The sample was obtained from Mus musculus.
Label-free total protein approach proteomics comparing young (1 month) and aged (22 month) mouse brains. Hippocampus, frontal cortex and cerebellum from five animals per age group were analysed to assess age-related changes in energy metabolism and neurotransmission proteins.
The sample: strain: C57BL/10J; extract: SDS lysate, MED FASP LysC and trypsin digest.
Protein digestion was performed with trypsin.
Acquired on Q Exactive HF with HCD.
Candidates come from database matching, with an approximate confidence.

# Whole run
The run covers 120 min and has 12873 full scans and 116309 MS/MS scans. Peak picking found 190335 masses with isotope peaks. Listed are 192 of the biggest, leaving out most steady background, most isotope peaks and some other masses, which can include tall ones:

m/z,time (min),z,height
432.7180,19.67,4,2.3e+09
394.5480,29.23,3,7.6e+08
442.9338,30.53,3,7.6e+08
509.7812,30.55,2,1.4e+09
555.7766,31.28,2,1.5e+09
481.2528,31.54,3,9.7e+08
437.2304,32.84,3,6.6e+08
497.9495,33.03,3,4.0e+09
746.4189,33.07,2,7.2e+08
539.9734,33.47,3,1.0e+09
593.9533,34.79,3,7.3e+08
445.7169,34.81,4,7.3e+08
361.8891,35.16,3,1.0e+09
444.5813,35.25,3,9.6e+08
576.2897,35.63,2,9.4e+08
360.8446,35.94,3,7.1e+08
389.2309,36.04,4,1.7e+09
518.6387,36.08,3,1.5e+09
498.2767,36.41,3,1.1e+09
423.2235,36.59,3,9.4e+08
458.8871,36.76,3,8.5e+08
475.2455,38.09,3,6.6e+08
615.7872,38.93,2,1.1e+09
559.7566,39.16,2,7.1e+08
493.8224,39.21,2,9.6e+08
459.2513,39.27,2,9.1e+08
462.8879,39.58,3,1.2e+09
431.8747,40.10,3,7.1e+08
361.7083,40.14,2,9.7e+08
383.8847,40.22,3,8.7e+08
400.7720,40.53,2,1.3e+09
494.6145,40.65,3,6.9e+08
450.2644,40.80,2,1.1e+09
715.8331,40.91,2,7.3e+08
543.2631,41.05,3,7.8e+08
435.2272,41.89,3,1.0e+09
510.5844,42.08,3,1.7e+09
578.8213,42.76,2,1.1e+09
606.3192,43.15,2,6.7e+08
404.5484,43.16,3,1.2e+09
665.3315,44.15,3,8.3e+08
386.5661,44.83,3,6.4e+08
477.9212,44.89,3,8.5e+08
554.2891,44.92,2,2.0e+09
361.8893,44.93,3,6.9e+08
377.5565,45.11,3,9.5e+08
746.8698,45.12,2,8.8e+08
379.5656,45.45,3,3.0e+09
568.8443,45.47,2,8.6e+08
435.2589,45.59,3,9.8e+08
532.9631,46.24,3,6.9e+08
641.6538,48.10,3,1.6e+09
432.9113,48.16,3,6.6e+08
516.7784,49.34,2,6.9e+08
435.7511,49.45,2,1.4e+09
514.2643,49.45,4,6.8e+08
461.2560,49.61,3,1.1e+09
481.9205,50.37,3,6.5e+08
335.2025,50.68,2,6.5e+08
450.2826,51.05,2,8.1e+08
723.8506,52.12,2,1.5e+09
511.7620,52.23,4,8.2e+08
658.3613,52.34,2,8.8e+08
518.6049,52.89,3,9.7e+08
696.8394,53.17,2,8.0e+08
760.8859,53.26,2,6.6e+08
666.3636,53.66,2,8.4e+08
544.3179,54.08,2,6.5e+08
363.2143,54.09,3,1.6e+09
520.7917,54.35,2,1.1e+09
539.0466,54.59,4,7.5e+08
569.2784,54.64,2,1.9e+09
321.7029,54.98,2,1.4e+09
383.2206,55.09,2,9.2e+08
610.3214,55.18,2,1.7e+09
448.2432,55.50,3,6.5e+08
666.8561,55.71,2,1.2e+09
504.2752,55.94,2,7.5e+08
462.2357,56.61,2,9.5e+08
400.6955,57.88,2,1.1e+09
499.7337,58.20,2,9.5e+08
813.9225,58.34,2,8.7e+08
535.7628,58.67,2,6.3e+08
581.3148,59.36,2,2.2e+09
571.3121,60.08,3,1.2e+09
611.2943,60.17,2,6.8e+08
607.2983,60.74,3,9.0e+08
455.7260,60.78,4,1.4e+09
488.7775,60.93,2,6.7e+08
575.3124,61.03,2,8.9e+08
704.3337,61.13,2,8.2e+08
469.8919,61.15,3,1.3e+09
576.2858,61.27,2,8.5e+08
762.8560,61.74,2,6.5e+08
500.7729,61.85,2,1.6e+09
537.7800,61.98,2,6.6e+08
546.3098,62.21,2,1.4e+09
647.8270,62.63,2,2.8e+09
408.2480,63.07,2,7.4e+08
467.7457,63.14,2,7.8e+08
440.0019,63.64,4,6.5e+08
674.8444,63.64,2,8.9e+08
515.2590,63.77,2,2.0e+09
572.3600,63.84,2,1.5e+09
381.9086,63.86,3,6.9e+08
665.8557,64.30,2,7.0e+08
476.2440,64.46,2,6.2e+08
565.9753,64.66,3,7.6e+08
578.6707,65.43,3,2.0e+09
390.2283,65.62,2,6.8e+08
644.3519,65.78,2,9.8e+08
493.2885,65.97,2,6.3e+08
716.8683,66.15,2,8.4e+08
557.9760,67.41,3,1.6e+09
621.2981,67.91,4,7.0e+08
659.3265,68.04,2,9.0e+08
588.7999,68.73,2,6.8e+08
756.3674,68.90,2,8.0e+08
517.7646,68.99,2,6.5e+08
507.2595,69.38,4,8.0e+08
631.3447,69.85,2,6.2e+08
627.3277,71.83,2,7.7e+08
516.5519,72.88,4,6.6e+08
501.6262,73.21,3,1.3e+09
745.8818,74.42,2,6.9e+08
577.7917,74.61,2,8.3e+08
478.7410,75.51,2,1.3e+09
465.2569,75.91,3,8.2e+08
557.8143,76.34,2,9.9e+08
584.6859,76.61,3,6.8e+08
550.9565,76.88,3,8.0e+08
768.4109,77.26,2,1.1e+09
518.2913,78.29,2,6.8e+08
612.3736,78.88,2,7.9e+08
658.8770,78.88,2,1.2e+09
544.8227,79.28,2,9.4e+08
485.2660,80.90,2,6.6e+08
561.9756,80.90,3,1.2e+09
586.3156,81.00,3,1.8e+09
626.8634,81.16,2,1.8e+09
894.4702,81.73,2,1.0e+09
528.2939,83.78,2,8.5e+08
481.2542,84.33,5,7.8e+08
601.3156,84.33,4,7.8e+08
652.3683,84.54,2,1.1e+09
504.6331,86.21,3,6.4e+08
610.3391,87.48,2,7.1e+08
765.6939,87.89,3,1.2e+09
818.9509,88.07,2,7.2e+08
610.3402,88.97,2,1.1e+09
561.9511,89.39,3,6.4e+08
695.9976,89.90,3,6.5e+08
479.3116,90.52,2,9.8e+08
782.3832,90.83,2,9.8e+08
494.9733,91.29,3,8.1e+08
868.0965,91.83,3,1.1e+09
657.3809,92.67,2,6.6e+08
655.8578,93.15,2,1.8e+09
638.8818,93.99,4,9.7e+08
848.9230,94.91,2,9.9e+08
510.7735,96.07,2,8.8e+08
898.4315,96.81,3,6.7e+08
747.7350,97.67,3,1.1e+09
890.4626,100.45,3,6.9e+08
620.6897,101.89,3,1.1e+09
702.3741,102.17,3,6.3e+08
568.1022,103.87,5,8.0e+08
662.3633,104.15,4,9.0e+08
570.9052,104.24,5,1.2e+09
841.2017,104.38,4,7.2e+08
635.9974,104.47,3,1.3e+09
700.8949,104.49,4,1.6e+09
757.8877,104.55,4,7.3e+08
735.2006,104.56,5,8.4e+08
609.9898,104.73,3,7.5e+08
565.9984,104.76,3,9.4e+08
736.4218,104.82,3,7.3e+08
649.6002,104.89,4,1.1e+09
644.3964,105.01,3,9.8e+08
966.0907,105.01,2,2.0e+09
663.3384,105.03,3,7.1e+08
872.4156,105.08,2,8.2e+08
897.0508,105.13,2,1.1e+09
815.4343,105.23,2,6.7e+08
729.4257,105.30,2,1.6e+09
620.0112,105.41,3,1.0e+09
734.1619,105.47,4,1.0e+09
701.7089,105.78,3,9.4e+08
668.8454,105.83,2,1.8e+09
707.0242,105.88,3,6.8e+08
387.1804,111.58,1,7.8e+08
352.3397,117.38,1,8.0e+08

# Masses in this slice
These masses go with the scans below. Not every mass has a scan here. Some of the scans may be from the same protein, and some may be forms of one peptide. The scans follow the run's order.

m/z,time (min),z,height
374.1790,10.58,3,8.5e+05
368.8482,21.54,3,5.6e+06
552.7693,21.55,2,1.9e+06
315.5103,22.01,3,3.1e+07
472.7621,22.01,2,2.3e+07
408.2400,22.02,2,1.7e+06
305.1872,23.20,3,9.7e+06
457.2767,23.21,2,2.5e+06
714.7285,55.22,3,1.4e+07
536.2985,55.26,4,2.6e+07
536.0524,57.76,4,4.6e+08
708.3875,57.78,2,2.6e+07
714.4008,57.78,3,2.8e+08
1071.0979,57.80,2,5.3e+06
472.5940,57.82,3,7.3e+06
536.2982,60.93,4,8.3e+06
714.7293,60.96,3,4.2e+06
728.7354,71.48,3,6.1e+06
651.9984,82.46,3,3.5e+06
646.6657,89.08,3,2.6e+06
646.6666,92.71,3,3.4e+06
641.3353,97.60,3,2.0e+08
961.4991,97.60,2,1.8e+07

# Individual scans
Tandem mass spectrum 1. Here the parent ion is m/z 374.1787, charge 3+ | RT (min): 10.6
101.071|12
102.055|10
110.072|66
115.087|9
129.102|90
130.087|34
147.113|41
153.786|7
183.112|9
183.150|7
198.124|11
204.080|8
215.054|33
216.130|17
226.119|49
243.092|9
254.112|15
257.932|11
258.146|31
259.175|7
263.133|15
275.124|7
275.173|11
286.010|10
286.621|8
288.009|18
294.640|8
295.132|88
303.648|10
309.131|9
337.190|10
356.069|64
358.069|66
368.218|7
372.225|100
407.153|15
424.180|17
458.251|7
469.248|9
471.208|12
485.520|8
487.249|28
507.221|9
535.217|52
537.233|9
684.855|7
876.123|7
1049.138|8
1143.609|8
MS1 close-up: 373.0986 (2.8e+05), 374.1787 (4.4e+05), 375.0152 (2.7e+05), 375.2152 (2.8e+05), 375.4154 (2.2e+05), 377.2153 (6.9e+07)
Top candidate: CRM(ox)QVDPQK [99%]
Source protein: Solute carrier family 25 member 3 (Slc25a3, Q8VEM8)
Matched peaks: immonium Q 101.071, y1-H2O 129.102, y1-NH3 130.087, y1 147.113, b3²⁺ 204.080, b2-NH3 243.092, y2-NH3 258.146, y2 275.173, b5-NH3²⁺ 309.131, y3 372.225, b3 407.153, y4-H2O 469.248, y4 487.249, b4 535.217

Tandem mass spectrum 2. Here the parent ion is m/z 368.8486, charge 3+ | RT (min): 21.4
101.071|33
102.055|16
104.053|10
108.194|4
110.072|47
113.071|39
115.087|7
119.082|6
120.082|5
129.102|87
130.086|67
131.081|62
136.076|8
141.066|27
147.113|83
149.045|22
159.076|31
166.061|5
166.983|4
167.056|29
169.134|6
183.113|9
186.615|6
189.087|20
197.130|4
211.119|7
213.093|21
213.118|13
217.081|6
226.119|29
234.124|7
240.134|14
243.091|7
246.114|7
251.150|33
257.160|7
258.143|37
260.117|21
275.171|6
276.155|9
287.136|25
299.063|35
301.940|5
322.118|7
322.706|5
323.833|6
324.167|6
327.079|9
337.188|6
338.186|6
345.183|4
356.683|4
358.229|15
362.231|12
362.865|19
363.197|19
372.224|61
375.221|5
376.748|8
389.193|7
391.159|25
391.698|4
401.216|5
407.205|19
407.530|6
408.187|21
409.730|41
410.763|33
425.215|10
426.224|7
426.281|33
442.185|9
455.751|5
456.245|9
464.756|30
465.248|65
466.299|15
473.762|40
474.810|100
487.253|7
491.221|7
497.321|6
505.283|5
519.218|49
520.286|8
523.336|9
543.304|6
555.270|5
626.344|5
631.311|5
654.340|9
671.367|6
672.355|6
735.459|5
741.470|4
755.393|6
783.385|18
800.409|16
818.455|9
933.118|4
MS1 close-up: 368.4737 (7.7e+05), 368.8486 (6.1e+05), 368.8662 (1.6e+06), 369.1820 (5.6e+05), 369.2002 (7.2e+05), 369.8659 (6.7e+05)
Against scan 1, this peptide measures about 15.99 Da lighter. Shared peaks include scan 1's y1, y2, y3 and y4. Shifted by that mass: scan 1's b3 to 391.159, b4 to 519.218.
Top candidate: CRMQVDPQK [99%]
Source protein: Solute carrier family 25 member 3 (Slc25a3, Q8VEM8)
Matched peaks: immonium Q 101.071, immonium M 104.053, y1-H2O 129.102, y1-NH3 130.086, y1 147.113, y3²⁺ 186.615, b2-NH3 243.091, y2-H2O 257.160, y2-NH3 258.143, b2 260.117, y2 275.171, y3 372.224, b3 391.159, y4 487.253, a4 491.221, b4 519.218

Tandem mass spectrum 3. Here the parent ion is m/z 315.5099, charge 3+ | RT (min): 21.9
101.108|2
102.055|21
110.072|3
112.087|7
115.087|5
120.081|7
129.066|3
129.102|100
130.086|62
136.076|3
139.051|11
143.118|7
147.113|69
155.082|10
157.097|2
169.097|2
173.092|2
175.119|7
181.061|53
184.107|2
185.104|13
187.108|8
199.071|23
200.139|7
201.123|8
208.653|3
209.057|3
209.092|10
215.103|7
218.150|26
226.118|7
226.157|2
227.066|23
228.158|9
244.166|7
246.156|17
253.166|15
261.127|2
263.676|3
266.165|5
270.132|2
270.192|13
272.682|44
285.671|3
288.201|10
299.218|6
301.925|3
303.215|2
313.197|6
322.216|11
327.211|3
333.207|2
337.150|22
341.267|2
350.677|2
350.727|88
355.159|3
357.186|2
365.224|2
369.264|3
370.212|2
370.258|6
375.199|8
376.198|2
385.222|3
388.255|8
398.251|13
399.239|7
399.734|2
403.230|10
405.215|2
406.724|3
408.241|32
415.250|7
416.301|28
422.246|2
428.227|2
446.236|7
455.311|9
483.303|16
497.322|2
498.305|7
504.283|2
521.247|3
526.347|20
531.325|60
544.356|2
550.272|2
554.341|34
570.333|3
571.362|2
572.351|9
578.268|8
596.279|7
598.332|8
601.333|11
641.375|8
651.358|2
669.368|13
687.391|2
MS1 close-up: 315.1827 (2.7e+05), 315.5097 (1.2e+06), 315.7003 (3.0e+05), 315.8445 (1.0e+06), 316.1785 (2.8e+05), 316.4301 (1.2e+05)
Top candidate: EDGVRGLAK [99%]
Source protein: Solute carrier family 25 member 3 (Slc25a3, Q8VEM8)
Matched peaks: immonium K 101.108, a1 102.055, immonium R-NH3 112.087, y1-H2O 129.102, y1-NH3 130.086, y1 147.113, y2-H2O 200.139, y2-NH3 201.123, y2 218.150, b2-H2O 227.066, b5-H2O²⁺ 270.132, y5²⁺ 272.682, GVR internal 313.197, y6²⁺ 322.216, RGL internal 327.211, y7²⁺ 350.727, y4 388.255, RGLA internal 398.251, y8-H2O²⁺ 399.239, y8²⁺ 408.241, DGVR internal 428.227, y5 544.356, b6-H2O 596.279

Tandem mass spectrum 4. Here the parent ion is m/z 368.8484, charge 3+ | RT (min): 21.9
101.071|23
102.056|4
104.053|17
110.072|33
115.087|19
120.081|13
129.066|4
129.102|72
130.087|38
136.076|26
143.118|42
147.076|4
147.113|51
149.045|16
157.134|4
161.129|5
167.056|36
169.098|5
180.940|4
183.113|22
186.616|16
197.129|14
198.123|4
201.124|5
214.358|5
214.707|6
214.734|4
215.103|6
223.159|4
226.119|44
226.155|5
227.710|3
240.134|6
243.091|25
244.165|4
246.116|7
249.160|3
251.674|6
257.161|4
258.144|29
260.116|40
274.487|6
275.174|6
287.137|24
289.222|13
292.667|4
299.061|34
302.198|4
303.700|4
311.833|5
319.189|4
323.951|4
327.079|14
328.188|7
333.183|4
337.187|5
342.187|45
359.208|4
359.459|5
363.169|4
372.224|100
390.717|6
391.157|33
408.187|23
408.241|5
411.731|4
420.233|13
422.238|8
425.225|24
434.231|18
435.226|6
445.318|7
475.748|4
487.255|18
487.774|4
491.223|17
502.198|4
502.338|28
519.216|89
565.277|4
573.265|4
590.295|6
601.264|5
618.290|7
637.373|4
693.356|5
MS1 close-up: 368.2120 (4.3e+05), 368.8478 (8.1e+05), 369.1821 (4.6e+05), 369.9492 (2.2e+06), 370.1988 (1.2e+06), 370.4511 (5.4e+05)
The same precursor as scan 2. Recurring here: scan 2's b2, b3, b4, y1, y2, y3, y3²⁺ and y4.
Top candidate: CRMQVDPQK [99%]
Source protein: Solute carrier family 25 member 3 (Slc25a3, Q8VEM8)
Matched peaks: immonium Q 101.071, immonium M 104.053, y1-H2O 129.102, y1-NH3 130.087, y1 147.113, y3²⁺ 186.616, b2-NH3 243.091, y2-H2O 257.161, y2-NH3 258.144, b2 260.116, y2 275.174, p-NH3³⁺ 363.169, y3 372.224, b3 391.157, y4 487.255, a4 491.223, b4-NH3 502.198, b4 519.216, b5-NH3 601.264, b5 618.290

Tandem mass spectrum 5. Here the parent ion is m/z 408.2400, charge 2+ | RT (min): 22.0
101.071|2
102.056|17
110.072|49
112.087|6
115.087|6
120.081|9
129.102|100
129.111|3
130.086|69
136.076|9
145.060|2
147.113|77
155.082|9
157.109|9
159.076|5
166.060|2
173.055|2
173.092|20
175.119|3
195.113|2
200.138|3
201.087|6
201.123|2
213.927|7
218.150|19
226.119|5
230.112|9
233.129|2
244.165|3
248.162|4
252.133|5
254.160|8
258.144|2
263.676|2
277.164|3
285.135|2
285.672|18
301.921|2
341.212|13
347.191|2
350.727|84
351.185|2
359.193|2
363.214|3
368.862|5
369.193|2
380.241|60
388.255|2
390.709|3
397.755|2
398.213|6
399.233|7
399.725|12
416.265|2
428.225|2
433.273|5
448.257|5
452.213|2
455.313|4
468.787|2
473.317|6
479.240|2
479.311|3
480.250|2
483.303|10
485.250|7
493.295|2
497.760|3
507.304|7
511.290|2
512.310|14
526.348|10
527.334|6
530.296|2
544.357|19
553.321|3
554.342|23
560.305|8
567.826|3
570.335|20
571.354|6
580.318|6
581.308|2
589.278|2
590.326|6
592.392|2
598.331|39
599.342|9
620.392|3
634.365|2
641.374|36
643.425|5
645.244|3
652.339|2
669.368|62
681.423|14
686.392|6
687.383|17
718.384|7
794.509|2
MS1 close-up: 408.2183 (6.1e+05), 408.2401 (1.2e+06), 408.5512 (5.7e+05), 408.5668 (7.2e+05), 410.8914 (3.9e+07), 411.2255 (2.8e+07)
Against scan 3, this peptide measures about 129.04 Da lighter. The two peak together, so the shorter may have broken off the longer in the ion source. The peaks in common include that scan's y1, y2, y4, y5 and y7²⁺.
Top candidate: DGVRGLAK [99%]
Source protein: Solute carrier family 25 member 3 (Slc25a3, Q8VEM8)
Matched peaks: immonium R-NH3 112.087, y1-H2O 129.102, y1-NH3 130.086, a2 145.060, y1 147.113, b2 173.055, y2-H2O 200.138, y2-NH3 201.123, y2 218.150, y7²⁺ 350.727, y4 388.255, p-H2O²⁺ 399.233, p-NH3²⁺ 399.725, b4 428.225, b5 485.250, y5-NH3 527.334, y5 544.357, a6 570.335, b6-H2O 580.318, b6-NH3 581.308, b6 598.331, a7 641.374, y6 643.425, b7-NH3 652.339, b7 669.368

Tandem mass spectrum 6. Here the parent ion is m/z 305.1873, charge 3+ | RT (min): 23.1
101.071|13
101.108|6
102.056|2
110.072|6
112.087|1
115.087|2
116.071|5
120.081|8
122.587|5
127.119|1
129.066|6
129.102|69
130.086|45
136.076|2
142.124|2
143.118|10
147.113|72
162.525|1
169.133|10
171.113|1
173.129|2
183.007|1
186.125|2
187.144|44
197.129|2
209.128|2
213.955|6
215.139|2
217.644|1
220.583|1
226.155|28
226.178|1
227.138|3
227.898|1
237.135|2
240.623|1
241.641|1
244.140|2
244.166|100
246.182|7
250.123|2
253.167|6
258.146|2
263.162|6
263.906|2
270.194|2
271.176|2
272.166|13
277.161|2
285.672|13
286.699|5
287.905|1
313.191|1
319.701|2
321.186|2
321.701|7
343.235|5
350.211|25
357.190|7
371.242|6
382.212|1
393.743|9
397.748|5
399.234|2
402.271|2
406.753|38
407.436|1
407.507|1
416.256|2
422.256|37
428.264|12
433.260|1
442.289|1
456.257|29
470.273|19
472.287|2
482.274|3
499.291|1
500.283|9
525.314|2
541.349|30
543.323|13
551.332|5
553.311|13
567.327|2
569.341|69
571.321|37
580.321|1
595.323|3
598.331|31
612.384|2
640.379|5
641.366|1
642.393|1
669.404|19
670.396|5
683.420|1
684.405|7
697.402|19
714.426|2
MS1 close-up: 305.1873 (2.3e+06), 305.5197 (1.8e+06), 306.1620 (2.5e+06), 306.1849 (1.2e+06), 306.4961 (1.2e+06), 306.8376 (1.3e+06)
Top candidate: TLREAVPK [99%]
Source protein: Solute carrier family 25 member 3 (Slc25a3, Q8VEM8)
Matched peaks: immonium K 101.108, immonium E 102.056, immonium R-NH3 112.087, y2²⁺ 122.587, y1-H2O 129.102, y1-NH3 130.086, AV-CO internal 143.118, y1 147.113, AV internal 171.113, b3²⁺ 186.125, a2 187.144, b2-H2O 197.129, b2 215.139, y2-H2O 226.155, y2-NH3 227.138, b4-H2O²⁺ 241.641, y2 244.166, LR internal 270.194, b5-H2O²⁺ 277.161, y3 343.235, y6²⁺ 350.211, REA internal 357.190, b3 371.242, y7-H2O²⁺ 397.748, LRE internal 399.234, y7²⁺ 406.753, REAV internal 456.257, LREA internal 470.273, a4 472.287, b4-H2O 482.274, b4 500.283, a5 543.323, b5-H2O 553.311, b5 571.321, a6 642.393, b6 670.396

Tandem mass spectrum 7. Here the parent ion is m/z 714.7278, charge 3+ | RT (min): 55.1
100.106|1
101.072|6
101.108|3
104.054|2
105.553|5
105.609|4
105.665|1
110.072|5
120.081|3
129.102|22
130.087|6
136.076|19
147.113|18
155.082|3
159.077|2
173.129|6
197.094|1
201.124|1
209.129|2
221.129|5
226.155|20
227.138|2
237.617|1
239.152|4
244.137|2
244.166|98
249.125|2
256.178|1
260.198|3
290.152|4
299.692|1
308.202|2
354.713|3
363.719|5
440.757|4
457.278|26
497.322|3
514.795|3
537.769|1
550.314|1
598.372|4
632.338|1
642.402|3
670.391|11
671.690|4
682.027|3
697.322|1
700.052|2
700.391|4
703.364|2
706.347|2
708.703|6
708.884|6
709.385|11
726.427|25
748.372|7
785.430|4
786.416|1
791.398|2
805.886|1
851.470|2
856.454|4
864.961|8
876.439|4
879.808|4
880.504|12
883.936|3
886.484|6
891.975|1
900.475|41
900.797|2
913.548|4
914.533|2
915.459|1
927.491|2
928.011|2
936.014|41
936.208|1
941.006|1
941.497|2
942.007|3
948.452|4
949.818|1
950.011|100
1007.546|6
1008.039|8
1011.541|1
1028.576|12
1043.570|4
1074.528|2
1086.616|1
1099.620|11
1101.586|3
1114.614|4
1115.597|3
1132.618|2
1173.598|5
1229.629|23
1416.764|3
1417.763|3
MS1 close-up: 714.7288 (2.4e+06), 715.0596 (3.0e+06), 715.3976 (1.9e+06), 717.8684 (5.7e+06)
Top candidate: VRIQTQPGYAN(deam)TLREAVPK [99%]
Source protein: Solute carrier family 25 member 3 (Slc25a3, Q8VEM8)
Matched peaks: immonium Q 101.072, immonium K 101.108, b2-NH3²⁺ 120.081, y1-H2O 129.102, y1-NH3 130.087, immonium Y 136.076, y1 147.113, PG internal 155.082, y2-H2O 226.155, y2-NH3 227.138, b2-NH3 239.152, y2 244.166, b2 256.178, b5²⁺ 299.692, b6-H2O²⁺ 354.713, b6²⁺ 363.719, b8²⁺ 440.757, y8²⁺ 457.278, b4 497.322, y9²⁺ 514.795, y10²⁺ 550.314, b5 598.372, y13²⁺ 708.884, b6 726.427, b15-NH3²⁺ 856.454, b15²⁺ 864.961, b8 880.504, b16-NH3²⁺ 891.975, b16²⁺ 900.475, y8 913.548, b17-H2O²⁺ 941.006, b17-NH3²⁺ 941.497, b17-NH3²⁺ iso1 942.007, b17²⁺ 950.011, y9-NH3 1011.541, y9 1028.576, b9 1043.570, a10 1086.616, y10 1099.620, b10 1114.614, b11 1229.629, y13 1416.764, y13 iso1 1417.763

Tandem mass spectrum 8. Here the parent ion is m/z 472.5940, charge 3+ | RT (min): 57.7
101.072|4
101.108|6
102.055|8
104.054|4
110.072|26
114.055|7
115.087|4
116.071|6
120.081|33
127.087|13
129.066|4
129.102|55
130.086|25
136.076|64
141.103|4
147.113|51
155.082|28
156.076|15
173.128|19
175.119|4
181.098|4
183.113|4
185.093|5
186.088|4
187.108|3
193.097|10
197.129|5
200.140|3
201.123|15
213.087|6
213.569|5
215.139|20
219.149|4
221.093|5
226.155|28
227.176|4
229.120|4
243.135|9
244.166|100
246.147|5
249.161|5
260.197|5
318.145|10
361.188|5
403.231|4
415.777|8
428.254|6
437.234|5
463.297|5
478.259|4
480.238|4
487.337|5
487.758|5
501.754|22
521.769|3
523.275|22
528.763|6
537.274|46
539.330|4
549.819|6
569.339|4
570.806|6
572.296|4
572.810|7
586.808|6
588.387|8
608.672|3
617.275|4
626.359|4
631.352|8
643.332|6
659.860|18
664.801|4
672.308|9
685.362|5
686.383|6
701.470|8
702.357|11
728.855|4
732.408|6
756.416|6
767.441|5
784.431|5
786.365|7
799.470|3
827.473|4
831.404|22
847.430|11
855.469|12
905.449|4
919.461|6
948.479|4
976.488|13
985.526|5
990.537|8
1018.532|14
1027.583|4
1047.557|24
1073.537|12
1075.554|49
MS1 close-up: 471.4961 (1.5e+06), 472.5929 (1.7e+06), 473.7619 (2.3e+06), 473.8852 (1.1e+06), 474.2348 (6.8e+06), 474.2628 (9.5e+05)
Relative to scan 6, this peptide measures about 502.22 Da heavier. Recurring here: scan 6's y1 and y2. Moved by the same mass, divided by the ion's charge: that scan's b3²⁺ to 437.234 (b8²⁺ here), b5 to 1073.537 (b10 here).
Top candidate: PGYANTLREAVPK [99%]
Source protein: Solute carrier family 25 member 3 (Slc25a3, Q8VEM8)
Matched peaks: immonium K 101.108, immonium E 102.055, a2 127.087, y1-H2O 129.102, y1-NH3 130.086, immonium Y 136.076, y1 147.113, b2 155.082, y2-H2O 226.155, y2 244.166, b3 318.145, b8²⁺ 437.234, b9²⁺ 501.754, b10-NH3²⁺ 528.763, b10²⁺ 537.274, y10²⁺ 549.819, b11²⁺ 586.808, y11²⁺ 631.352, y12²⁺ 659.860, y9 1027.583, b10 1073.537

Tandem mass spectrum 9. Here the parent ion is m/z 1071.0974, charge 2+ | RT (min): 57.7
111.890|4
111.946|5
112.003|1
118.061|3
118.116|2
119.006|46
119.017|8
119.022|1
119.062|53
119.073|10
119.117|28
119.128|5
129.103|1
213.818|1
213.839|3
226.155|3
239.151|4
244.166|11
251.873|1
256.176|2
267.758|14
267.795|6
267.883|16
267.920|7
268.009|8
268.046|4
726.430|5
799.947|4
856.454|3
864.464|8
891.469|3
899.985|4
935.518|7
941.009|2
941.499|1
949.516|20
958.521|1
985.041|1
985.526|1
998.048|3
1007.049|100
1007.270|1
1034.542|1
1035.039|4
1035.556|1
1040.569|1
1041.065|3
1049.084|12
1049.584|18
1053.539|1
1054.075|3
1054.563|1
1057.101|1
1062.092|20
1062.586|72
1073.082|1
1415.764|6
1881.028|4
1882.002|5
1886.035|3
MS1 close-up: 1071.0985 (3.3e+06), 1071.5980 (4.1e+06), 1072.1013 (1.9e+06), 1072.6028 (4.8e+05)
Against scan 7, the neutral mass is about 0.98 Da lighter. Shared peaks include that scan's b2, b6 and y2. Moved by the same mass, divided by the ion's charge: that scan's b15²⁺ to 864.464, b16²⁺ to 899.985, b17²⁺ to 949.516, y13 to 1415.764.
Top candidate: VRIQTQPGYANTLREAVPK [90%]
Source protein: Solute carrier family 25 member 3 (Slc25a3, Q8VEM8)
Matched peaks: y1-H2O 129.103, y2-H2O 226.155, b2-NH3 239.151, y2 244.166, b2 256.176, b6 726.430, b14²⁺ 799.947, b15²⁺ 864.464, b16-NH3²⁺ 891.469, b16²⁺ 899.985, b17-NH3²⁺ 941.009, b17²⁺ 949.516, b18²⁺ 998.048, p-H2O²⁺ 1062.092, p-NH3²⁺ 1062.586, y13 1415.764, b17-NH3 1881.028, y17 1886.035

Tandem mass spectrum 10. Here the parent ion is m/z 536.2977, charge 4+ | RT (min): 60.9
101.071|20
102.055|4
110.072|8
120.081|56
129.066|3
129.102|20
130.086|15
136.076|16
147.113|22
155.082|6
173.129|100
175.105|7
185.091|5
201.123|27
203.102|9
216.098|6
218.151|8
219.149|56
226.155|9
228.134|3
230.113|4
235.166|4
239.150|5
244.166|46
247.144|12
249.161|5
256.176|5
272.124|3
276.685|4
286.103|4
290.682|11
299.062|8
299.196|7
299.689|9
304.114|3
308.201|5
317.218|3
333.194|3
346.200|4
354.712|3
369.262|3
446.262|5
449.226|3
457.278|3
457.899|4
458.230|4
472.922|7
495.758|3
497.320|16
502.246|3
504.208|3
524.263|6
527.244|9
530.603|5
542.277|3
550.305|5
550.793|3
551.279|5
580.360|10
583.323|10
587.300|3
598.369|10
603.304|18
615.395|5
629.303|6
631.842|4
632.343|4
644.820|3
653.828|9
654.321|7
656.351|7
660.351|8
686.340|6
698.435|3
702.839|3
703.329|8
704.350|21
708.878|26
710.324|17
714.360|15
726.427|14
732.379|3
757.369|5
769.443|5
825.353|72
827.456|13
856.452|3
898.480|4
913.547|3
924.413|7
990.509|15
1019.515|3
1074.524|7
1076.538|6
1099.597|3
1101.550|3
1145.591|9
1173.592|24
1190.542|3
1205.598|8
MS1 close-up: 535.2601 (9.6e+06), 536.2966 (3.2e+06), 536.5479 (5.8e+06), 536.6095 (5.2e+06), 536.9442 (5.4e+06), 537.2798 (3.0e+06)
Same neutral mass as scan 7, in a different charge state, but 6 min later. Recurring here: scan 7's b6, y1, y2, y8, y8²⁺, y10, y10²⁺ and y13²⁺.
Top candidate: VRIQTQPGYAN(deam)TLREAVPK [95%]
Source protein: Solute carrier family 25 member 3 (Slc25a3, Q8VEM8)
Matched peaks: immonium Q 101.071, immonium E 102.055, b2-NH3²⁺ 120.081, y1-H2O 129.102, y1-NH3 130.086, immonium Y 136.076, y1 147.113, y2-H2O 226.155, b2-NH3 239.150, y2 244.166, b4²⁺ 249.161, b2 256.176, b5-H2O²⁺ 290.682, b5²⁺ 299.689, b6-H2O²⁺ 354.712, b3 369.262, y8²⁺ 457.278, y13³⁺ 472.922, b4 497.320, PGYAN(deam) internal 504.208, y10²⁺ 550.305, b5-H2O 580.360, b5 598.369, y11²⁺ 631.842, y11²⁺ iso1 632.343, y12²⁺ 660.351, a6 698.435, y13²⁺ 708.878, b6 726.427, b15-NH3²⁺ 856.452, y8 913.547, y10 1099.597

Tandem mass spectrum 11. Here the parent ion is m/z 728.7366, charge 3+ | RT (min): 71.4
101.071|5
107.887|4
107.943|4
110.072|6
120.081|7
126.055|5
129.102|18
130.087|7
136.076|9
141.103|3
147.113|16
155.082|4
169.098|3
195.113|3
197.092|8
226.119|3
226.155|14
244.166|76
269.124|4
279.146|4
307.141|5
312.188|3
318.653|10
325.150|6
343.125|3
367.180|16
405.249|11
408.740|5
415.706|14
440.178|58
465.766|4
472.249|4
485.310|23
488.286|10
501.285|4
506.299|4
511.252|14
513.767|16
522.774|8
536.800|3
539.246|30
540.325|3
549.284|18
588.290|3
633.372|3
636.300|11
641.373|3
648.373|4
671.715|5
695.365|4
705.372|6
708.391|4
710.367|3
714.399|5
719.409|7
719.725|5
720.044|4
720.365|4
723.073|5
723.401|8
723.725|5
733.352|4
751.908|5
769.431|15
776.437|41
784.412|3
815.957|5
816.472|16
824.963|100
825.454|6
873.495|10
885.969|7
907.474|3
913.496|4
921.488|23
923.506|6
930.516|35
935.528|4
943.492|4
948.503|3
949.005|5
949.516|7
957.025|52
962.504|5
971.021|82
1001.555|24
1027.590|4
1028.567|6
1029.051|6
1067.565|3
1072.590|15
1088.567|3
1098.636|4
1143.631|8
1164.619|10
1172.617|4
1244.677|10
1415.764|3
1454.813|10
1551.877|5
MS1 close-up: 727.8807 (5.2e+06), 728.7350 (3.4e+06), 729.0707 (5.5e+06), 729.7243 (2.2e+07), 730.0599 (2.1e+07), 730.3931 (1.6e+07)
Top candidate: (carb)-VRIQTQPGYANTLREAVPK [25%]
Source protein: Solute carrier family 25 member 3 (Slc25a3, Q8VEM8), if the peptide is right
Matched peaks: immonium Q 101.071, y1-H2O 129.102, y1-NH3 130.087, immonium Y 136.076, y1 147.113, y2-H2O 226.155, y2 244.166, b5-H2O²⁺ 312.188, b4 540.325, b5 641.373, y13²⁺ 708.391, b6 769.431, b15²⁺ 885.969, b16²⁺ 921.488, b8 923.506, b17-NH3²⁺ 962.504, b17²⁺ 971.021, y9 1027.590, y10 1098.636, y13 1415.764

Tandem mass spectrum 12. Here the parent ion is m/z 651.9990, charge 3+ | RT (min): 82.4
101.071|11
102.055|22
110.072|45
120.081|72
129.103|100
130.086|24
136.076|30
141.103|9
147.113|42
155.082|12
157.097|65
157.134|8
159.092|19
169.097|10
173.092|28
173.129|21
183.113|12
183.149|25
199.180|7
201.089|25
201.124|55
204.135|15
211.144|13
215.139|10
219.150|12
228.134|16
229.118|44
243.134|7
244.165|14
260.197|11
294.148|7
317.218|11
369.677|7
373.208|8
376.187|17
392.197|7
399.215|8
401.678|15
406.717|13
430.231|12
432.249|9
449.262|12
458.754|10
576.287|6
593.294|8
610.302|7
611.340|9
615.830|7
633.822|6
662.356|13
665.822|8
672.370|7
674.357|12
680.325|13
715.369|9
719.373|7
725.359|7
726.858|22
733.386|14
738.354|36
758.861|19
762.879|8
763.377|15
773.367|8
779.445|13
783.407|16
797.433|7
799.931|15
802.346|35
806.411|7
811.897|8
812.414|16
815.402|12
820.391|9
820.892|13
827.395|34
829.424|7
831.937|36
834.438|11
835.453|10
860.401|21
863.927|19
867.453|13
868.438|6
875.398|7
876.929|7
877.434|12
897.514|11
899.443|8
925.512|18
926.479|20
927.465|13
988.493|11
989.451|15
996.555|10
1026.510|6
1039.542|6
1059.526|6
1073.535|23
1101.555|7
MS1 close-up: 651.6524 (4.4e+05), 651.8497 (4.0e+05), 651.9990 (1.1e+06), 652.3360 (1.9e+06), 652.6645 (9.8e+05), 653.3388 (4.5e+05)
Top candidate: GVAPLWMRQIPYTM(ox)M(ox)K [99%]
Source protein: Solute carrier family 25 member 3 (Slc25a3, Q8VEM8)
Matched peaks: immonium Q 101.071, a2 129.103, y1-NH3 130.086, immonium Y 136.076, y1 147.113, b2 157.097, immonium W 159.092, b3 228.134, y2 294.148, y6-CH4SO²⁺ 369.677, y6²⁺ 401.678, y13³⁺ 576.287, y10-CH4SO²⁺ 633.822, y10²⁺ 665.822, y11-CH4SO²⁺ 726.858, y6-CH4SO 738.354, y11²⁺ 758.861, y12-CH4SO²⁺ 783.407, y6 802.346, y12²⁺ 815.402, y13²⁺ 863.927, y14-CH4SO²⁺ 867.453, y14²⁺ 899.443, b9 1039.542
Another precursor seems to contribute: AEIDARNDSFTACIELGK [z=3] - b2 201.089, y2 204.135, y3 317.218, y6 662.356, y7 733.386, y8 834.438

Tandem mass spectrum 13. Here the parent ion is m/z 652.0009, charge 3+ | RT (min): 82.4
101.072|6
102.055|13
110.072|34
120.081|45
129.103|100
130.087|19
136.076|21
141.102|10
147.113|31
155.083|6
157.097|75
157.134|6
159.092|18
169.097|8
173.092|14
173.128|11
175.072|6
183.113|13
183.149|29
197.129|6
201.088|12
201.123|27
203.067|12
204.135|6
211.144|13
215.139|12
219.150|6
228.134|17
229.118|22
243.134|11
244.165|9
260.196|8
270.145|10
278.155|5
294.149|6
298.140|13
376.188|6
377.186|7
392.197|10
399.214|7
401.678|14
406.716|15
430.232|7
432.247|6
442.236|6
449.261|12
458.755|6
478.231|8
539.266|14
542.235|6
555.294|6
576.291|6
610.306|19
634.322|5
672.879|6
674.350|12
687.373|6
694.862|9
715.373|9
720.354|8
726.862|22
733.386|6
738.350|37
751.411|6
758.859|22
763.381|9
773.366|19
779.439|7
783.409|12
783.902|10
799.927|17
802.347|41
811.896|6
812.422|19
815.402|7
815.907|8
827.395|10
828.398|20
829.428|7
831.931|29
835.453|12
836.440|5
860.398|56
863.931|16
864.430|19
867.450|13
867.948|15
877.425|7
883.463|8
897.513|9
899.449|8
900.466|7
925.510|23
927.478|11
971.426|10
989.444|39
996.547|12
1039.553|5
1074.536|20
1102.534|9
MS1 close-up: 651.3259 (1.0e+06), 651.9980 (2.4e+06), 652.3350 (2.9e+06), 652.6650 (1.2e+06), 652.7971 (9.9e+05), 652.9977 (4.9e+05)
The same precursor as scan 12 and at about the same time. Shared peaks include that scan's y2, y6, y6²⁺, y11²⁺, y12²⁺, y13²⁺, y13³⁺ and y14²⁺.
Top candidate: GVAPLWMRQIPYTM(ox)M(ox)K [99%]
Source protein: Solute carrier family 25 member 3 (Slc25a3, Q8VEM8)
Matched peaks: immonium Q 101.072, a2 129.103, y1-NH3 130.087, immonium Y 136.076, y1 147.113, b2 157.097, immonium W 159.092, b3 228.134, y2 294.149, y3-CH4SO 377.186, y6²⁺ 401.678, y4-CH4SO 478.231, y4 542.235, y13³⁺ 576.291, y11-CH4SO²⁺ 726.862, y6-CH4SO 738.350, y11²⁺ 758.859, y6 802.347, PLWMRQ internal 812.422, y12²⁺ 815.402, y12²⁺ iso1 815.907, y13-CH4SO²⁺ 831.931, y13²⁺ 863.931, y13²⁺ iso1 864.430, y14-CH4SO²⁺ 867.450, y14-CH4SO²⁺ iso1 867.948, y14²⁺ 899.449, b9 1039.553

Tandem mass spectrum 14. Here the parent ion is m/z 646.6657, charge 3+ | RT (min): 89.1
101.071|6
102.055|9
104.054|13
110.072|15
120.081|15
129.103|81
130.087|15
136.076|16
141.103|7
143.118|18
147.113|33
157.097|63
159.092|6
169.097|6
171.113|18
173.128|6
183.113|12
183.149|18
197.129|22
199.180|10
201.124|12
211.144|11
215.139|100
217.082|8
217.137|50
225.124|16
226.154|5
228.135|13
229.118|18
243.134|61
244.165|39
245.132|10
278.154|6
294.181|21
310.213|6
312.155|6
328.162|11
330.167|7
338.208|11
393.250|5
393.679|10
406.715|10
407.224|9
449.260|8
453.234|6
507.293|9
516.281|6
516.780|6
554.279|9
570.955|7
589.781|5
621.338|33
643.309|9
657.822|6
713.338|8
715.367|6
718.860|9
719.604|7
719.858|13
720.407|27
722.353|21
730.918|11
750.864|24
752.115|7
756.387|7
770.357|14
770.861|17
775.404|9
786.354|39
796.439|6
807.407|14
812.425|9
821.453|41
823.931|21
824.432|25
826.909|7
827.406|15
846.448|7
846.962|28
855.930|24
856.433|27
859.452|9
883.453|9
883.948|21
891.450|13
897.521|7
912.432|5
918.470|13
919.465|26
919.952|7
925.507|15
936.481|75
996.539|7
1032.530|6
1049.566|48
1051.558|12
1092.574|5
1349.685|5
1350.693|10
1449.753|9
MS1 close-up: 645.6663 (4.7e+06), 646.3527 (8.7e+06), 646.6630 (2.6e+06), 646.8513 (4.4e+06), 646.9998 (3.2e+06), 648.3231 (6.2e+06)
Relative to scan 12, this peptide measures about 16.00 Da lighter. Shared peaks include scan 12's b2, b3 and y1. Shifted by that mass, divided by the ion's charge: scan 12's y2 to 278.154, y6 to 786.354, y6²⁺ to 393.679, y10²⁺ to 657.822, y11²⁺ to 750.864.
Top candidate: GVAPLWMRQIPYTM(ox)MK [85%] or GVAPLWM(ox)RQIPYTMMK [10%]
Localization is not certain.
Source protein: Solute carrier family 25 member 3 (Slc25a3, Q8VEM8)
Matched peaks, assuming the first: immonium Q 101.071, immonium M 104.054, a2 129.103, y1-NH3 130.087, immonium Y 136.076, y1 147.113, b2 157.097, immonium W 159.092, b3 228.135, y2 278.154, y6²⁺ 393.679, y13³⁺ 570.955, y10²⁺ 657.822, y11-CH4SO²⁺ 718.860, y6-CH4SO 722.353, y11²⁺ 750.864, y12-CH4SO²⁺ 775.404, y6 786.354, y12²⁺ 807.407, PLWMRQ internal 812.425, y13-CH4SO²⁺ 823.931, y13-CH4SO²⁺ iso1 824.432, y13²⁺ 855.930, y13²⁺ iso1 856.433, y14-CH4SO²⁺ 859.452, y14²⁺ 891.450
Another precursor seems to contribute: ELLDTVNNVFK [z=2] - b2 243.134, y2 294.181, y3 393.250, y4 507.293, y5 621.338, y6 720.407, y7 821.453, y8 936.481, y9 1049.566

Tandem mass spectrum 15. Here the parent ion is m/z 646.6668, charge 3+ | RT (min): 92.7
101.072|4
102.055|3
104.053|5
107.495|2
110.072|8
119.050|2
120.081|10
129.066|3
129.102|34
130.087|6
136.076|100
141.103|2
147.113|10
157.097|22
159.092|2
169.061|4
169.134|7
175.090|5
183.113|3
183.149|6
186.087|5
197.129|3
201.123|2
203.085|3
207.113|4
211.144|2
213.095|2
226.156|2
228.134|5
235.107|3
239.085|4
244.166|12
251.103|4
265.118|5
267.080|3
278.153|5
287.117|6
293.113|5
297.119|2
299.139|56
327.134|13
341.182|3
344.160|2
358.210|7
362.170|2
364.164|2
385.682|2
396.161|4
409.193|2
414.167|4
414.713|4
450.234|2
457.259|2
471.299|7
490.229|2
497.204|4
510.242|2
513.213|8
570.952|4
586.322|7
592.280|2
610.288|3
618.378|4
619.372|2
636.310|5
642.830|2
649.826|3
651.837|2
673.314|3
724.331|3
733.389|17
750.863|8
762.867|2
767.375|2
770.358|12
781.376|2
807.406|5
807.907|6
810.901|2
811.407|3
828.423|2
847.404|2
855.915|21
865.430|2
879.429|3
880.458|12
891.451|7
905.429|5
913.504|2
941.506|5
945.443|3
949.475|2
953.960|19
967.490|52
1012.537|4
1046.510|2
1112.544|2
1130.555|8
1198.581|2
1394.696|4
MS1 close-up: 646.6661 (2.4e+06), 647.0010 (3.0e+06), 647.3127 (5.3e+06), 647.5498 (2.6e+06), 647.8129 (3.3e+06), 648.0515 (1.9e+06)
Same precursor as scan 14, but 4 min later. A modification may sit on another residue here, which would move the fragments between the two sites. The peaks in common include scan 14's b2, b3, y1, y2, y11²⁺, y12²⁺, y13³⁺ and y14²⁺.
Top candidate: GVAPLWM(ox)RQIPYTMMK [98%]
Source protein: Solute carrier family 25 member 3 (Slc25a3, Q8VEM8)
Matched peaks: immonium Q 101.072, immonium M 104.053, a2 129.102, y1-NH3 130.087, immonium Y 136.076, y1 147.113, b2 157.097, immonium W 159.092, b3 228.134, y2 278.153, PYT-H2O internal 344.160, PYT internal 362.170, y6²⁺ 385.682, YTM internal 396.161, y3 409.193, y4 510.242, y13³⁺ 570.952, y11²⁺ 750.863, y6 770.358, y12²⁺ 807.406, y12²⁺ iso1 807.907, PLWM(ox)RQ internal 828.423, y7-H2O 865.430, y14²⁺ 891.451
Another precursor seems to contribute: YYSFFDLNPK [z=2] - y2 244.166, b2 327.134, y3 358.210, b3 414.167, y5 586.322, y6 733.389, y7 880.458, y8 967.490, y9 1130.555

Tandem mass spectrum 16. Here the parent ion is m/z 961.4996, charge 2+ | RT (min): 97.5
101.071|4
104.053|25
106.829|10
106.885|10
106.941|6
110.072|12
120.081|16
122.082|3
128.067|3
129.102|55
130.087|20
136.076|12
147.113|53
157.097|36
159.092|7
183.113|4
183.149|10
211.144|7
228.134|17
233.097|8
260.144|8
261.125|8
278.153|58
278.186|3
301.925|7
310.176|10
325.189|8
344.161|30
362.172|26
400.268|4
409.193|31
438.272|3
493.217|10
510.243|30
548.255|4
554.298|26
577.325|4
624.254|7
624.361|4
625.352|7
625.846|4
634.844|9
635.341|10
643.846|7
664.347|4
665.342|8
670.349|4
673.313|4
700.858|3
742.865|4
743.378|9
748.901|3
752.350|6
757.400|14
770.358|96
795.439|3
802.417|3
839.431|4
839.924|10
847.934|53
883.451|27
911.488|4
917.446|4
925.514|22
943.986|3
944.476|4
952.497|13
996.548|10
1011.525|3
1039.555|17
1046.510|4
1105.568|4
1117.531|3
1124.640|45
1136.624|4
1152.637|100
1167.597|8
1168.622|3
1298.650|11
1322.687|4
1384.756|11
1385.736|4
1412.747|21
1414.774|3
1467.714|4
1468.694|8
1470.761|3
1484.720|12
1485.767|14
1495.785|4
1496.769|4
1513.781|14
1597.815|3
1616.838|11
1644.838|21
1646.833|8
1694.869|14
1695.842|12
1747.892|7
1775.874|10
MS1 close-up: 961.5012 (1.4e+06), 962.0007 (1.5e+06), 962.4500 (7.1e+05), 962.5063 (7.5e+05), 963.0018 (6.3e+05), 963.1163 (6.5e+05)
Compared with scan 14, the neutral mass is about 15.99 Da lighter. Recurring here: scan 14's b2, b3, y1 and y2. Moved by the same mass, divided by the ion's charge: scan 14's y6 to 770.358, y11²⁺ to 742.865, y13²⁺ to 847.934.
Top candidate: GVAPLWMRQIPYTMMK [99%]
Source protein: Solute carrier family 25 member 3 (Slc25a3, Q8VEM8)
Matched peaks: immonium Q 101.071, immonium M 104.053, a2 129.102, y1-NH3 130.087, immonium Y 136.076, y1 147.113, b2 157.097, immonium W 159.092, PL-CO internal 183.149, PL internal 211.144, b3 228.134, TM internal 233.097, y2-H2O 260.144, y2-NH3 261.125, y2 278.153, b4 325.189, PYT-H2O internal 344.161, PYT internal 362.172, y3 409.193, b5 438.272, y4-NH3 493.217, y4 510.243, PYTMM internal 624.254, b6 624.361, b11²⁺ 625.352, y5 673.313, y11²⁺ 742.865, b13-NH3²⁺ 748.901, y6-H2O 752.350, b13²⁺ 757.400, y6 770.358, y13-NH3²⁺ 839.431, y13²⁺ 847.934, y7 883.451, b8 911.488, p-H2O²⁺ 952.497, b9 1039.555, a10 1124.640, b10 1152.637, y9 1167.597, y10 1298.650, a12 1384.756, b12 1412.747, y11-NH3 1467.714, y11 1484.720, b13-H2O 1495.785, b13-NH3 1496.769, b13 1513.781, y12 1597.815, a14 1616.838, b14 1644.838, y13 1694.869, y14-H2O 1747.892, b15 1775.874

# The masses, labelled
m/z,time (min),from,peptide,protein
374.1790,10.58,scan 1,CRM(ox)QVDPQK,Slc25a3
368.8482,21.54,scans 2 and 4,CRMQVDPQK,Slc25a3
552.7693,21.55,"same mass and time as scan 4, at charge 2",CRMQVDPQK,Slc25a3
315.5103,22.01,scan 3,EDGVRGLAK,Slc25a3
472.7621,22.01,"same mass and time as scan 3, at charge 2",EDGVRGLAK,Slc25a3
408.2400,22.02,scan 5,DGVRGLAK,Slc25a3
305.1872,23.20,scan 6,TLREAVPK,Slc25a3
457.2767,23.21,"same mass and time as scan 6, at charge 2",TLREAVPK,Slc25a3
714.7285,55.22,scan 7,VRIQTQPGYAN(deam)TLREAVPK,Slc25a3
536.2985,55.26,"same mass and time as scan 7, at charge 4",VRIQTQPGYAN(deam)TLREAVPK,Slc25a3
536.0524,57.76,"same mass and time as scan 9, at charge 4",VRIQTQPGYANTLREAVPK,Slc25a3
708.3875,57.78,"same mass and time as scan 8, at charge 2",PGYANTLREAVPK,Slc25a3
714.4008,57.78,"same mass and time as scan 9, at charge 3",VRIQTQPGYANTLREAVPK,Slc25a3
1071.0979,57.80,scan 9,VRIQTQPGYANTLREAVPK,Slc25a3
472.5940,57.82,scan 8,PGYANTLREAVPK,Slc25a3
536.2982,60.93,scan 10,VRIQTQPGYAN(deam)TLREAVPK,Slc25a3
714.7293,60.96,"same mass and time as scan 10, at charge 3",VRIQTQPGYAN(deam)TLREAVPK,Slc25a3
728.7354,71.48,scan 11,(carb)-VRIQTQPGYANTLREAVPK (only a guess),"Slc25a3, if the peptide is right"
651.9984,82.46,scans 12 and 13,GVAPLWMRQIPYTM(ox)M(ox)K,Slc25a3
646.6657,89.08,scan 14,GVAPLWMRQIPYTM(ox)MK (site uncertain),Slc25a3
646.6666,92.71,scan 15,GVAPLWM(ox)RQIPYTMMK,Slc25a3
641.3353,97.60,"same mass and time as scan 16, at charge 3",GVAPLWMRQIPYTMMK,Slc25a3
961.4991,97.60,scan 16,GVAPLWMRQIPYTMMK,Slc25a3

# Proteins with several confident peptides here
- Scans 1, 2, 3, 4, 5, 6, 7, 8, 9, 10, 12, 13, 14, 15 and 16: 7 peptides of Solute carrier family 25 member 3 (Slc25a3, Q8VEM8). These scans cover residues 86-94, 108-116, 183-201 and 214-229 of its 357 residues. Scan 11 may belong here too.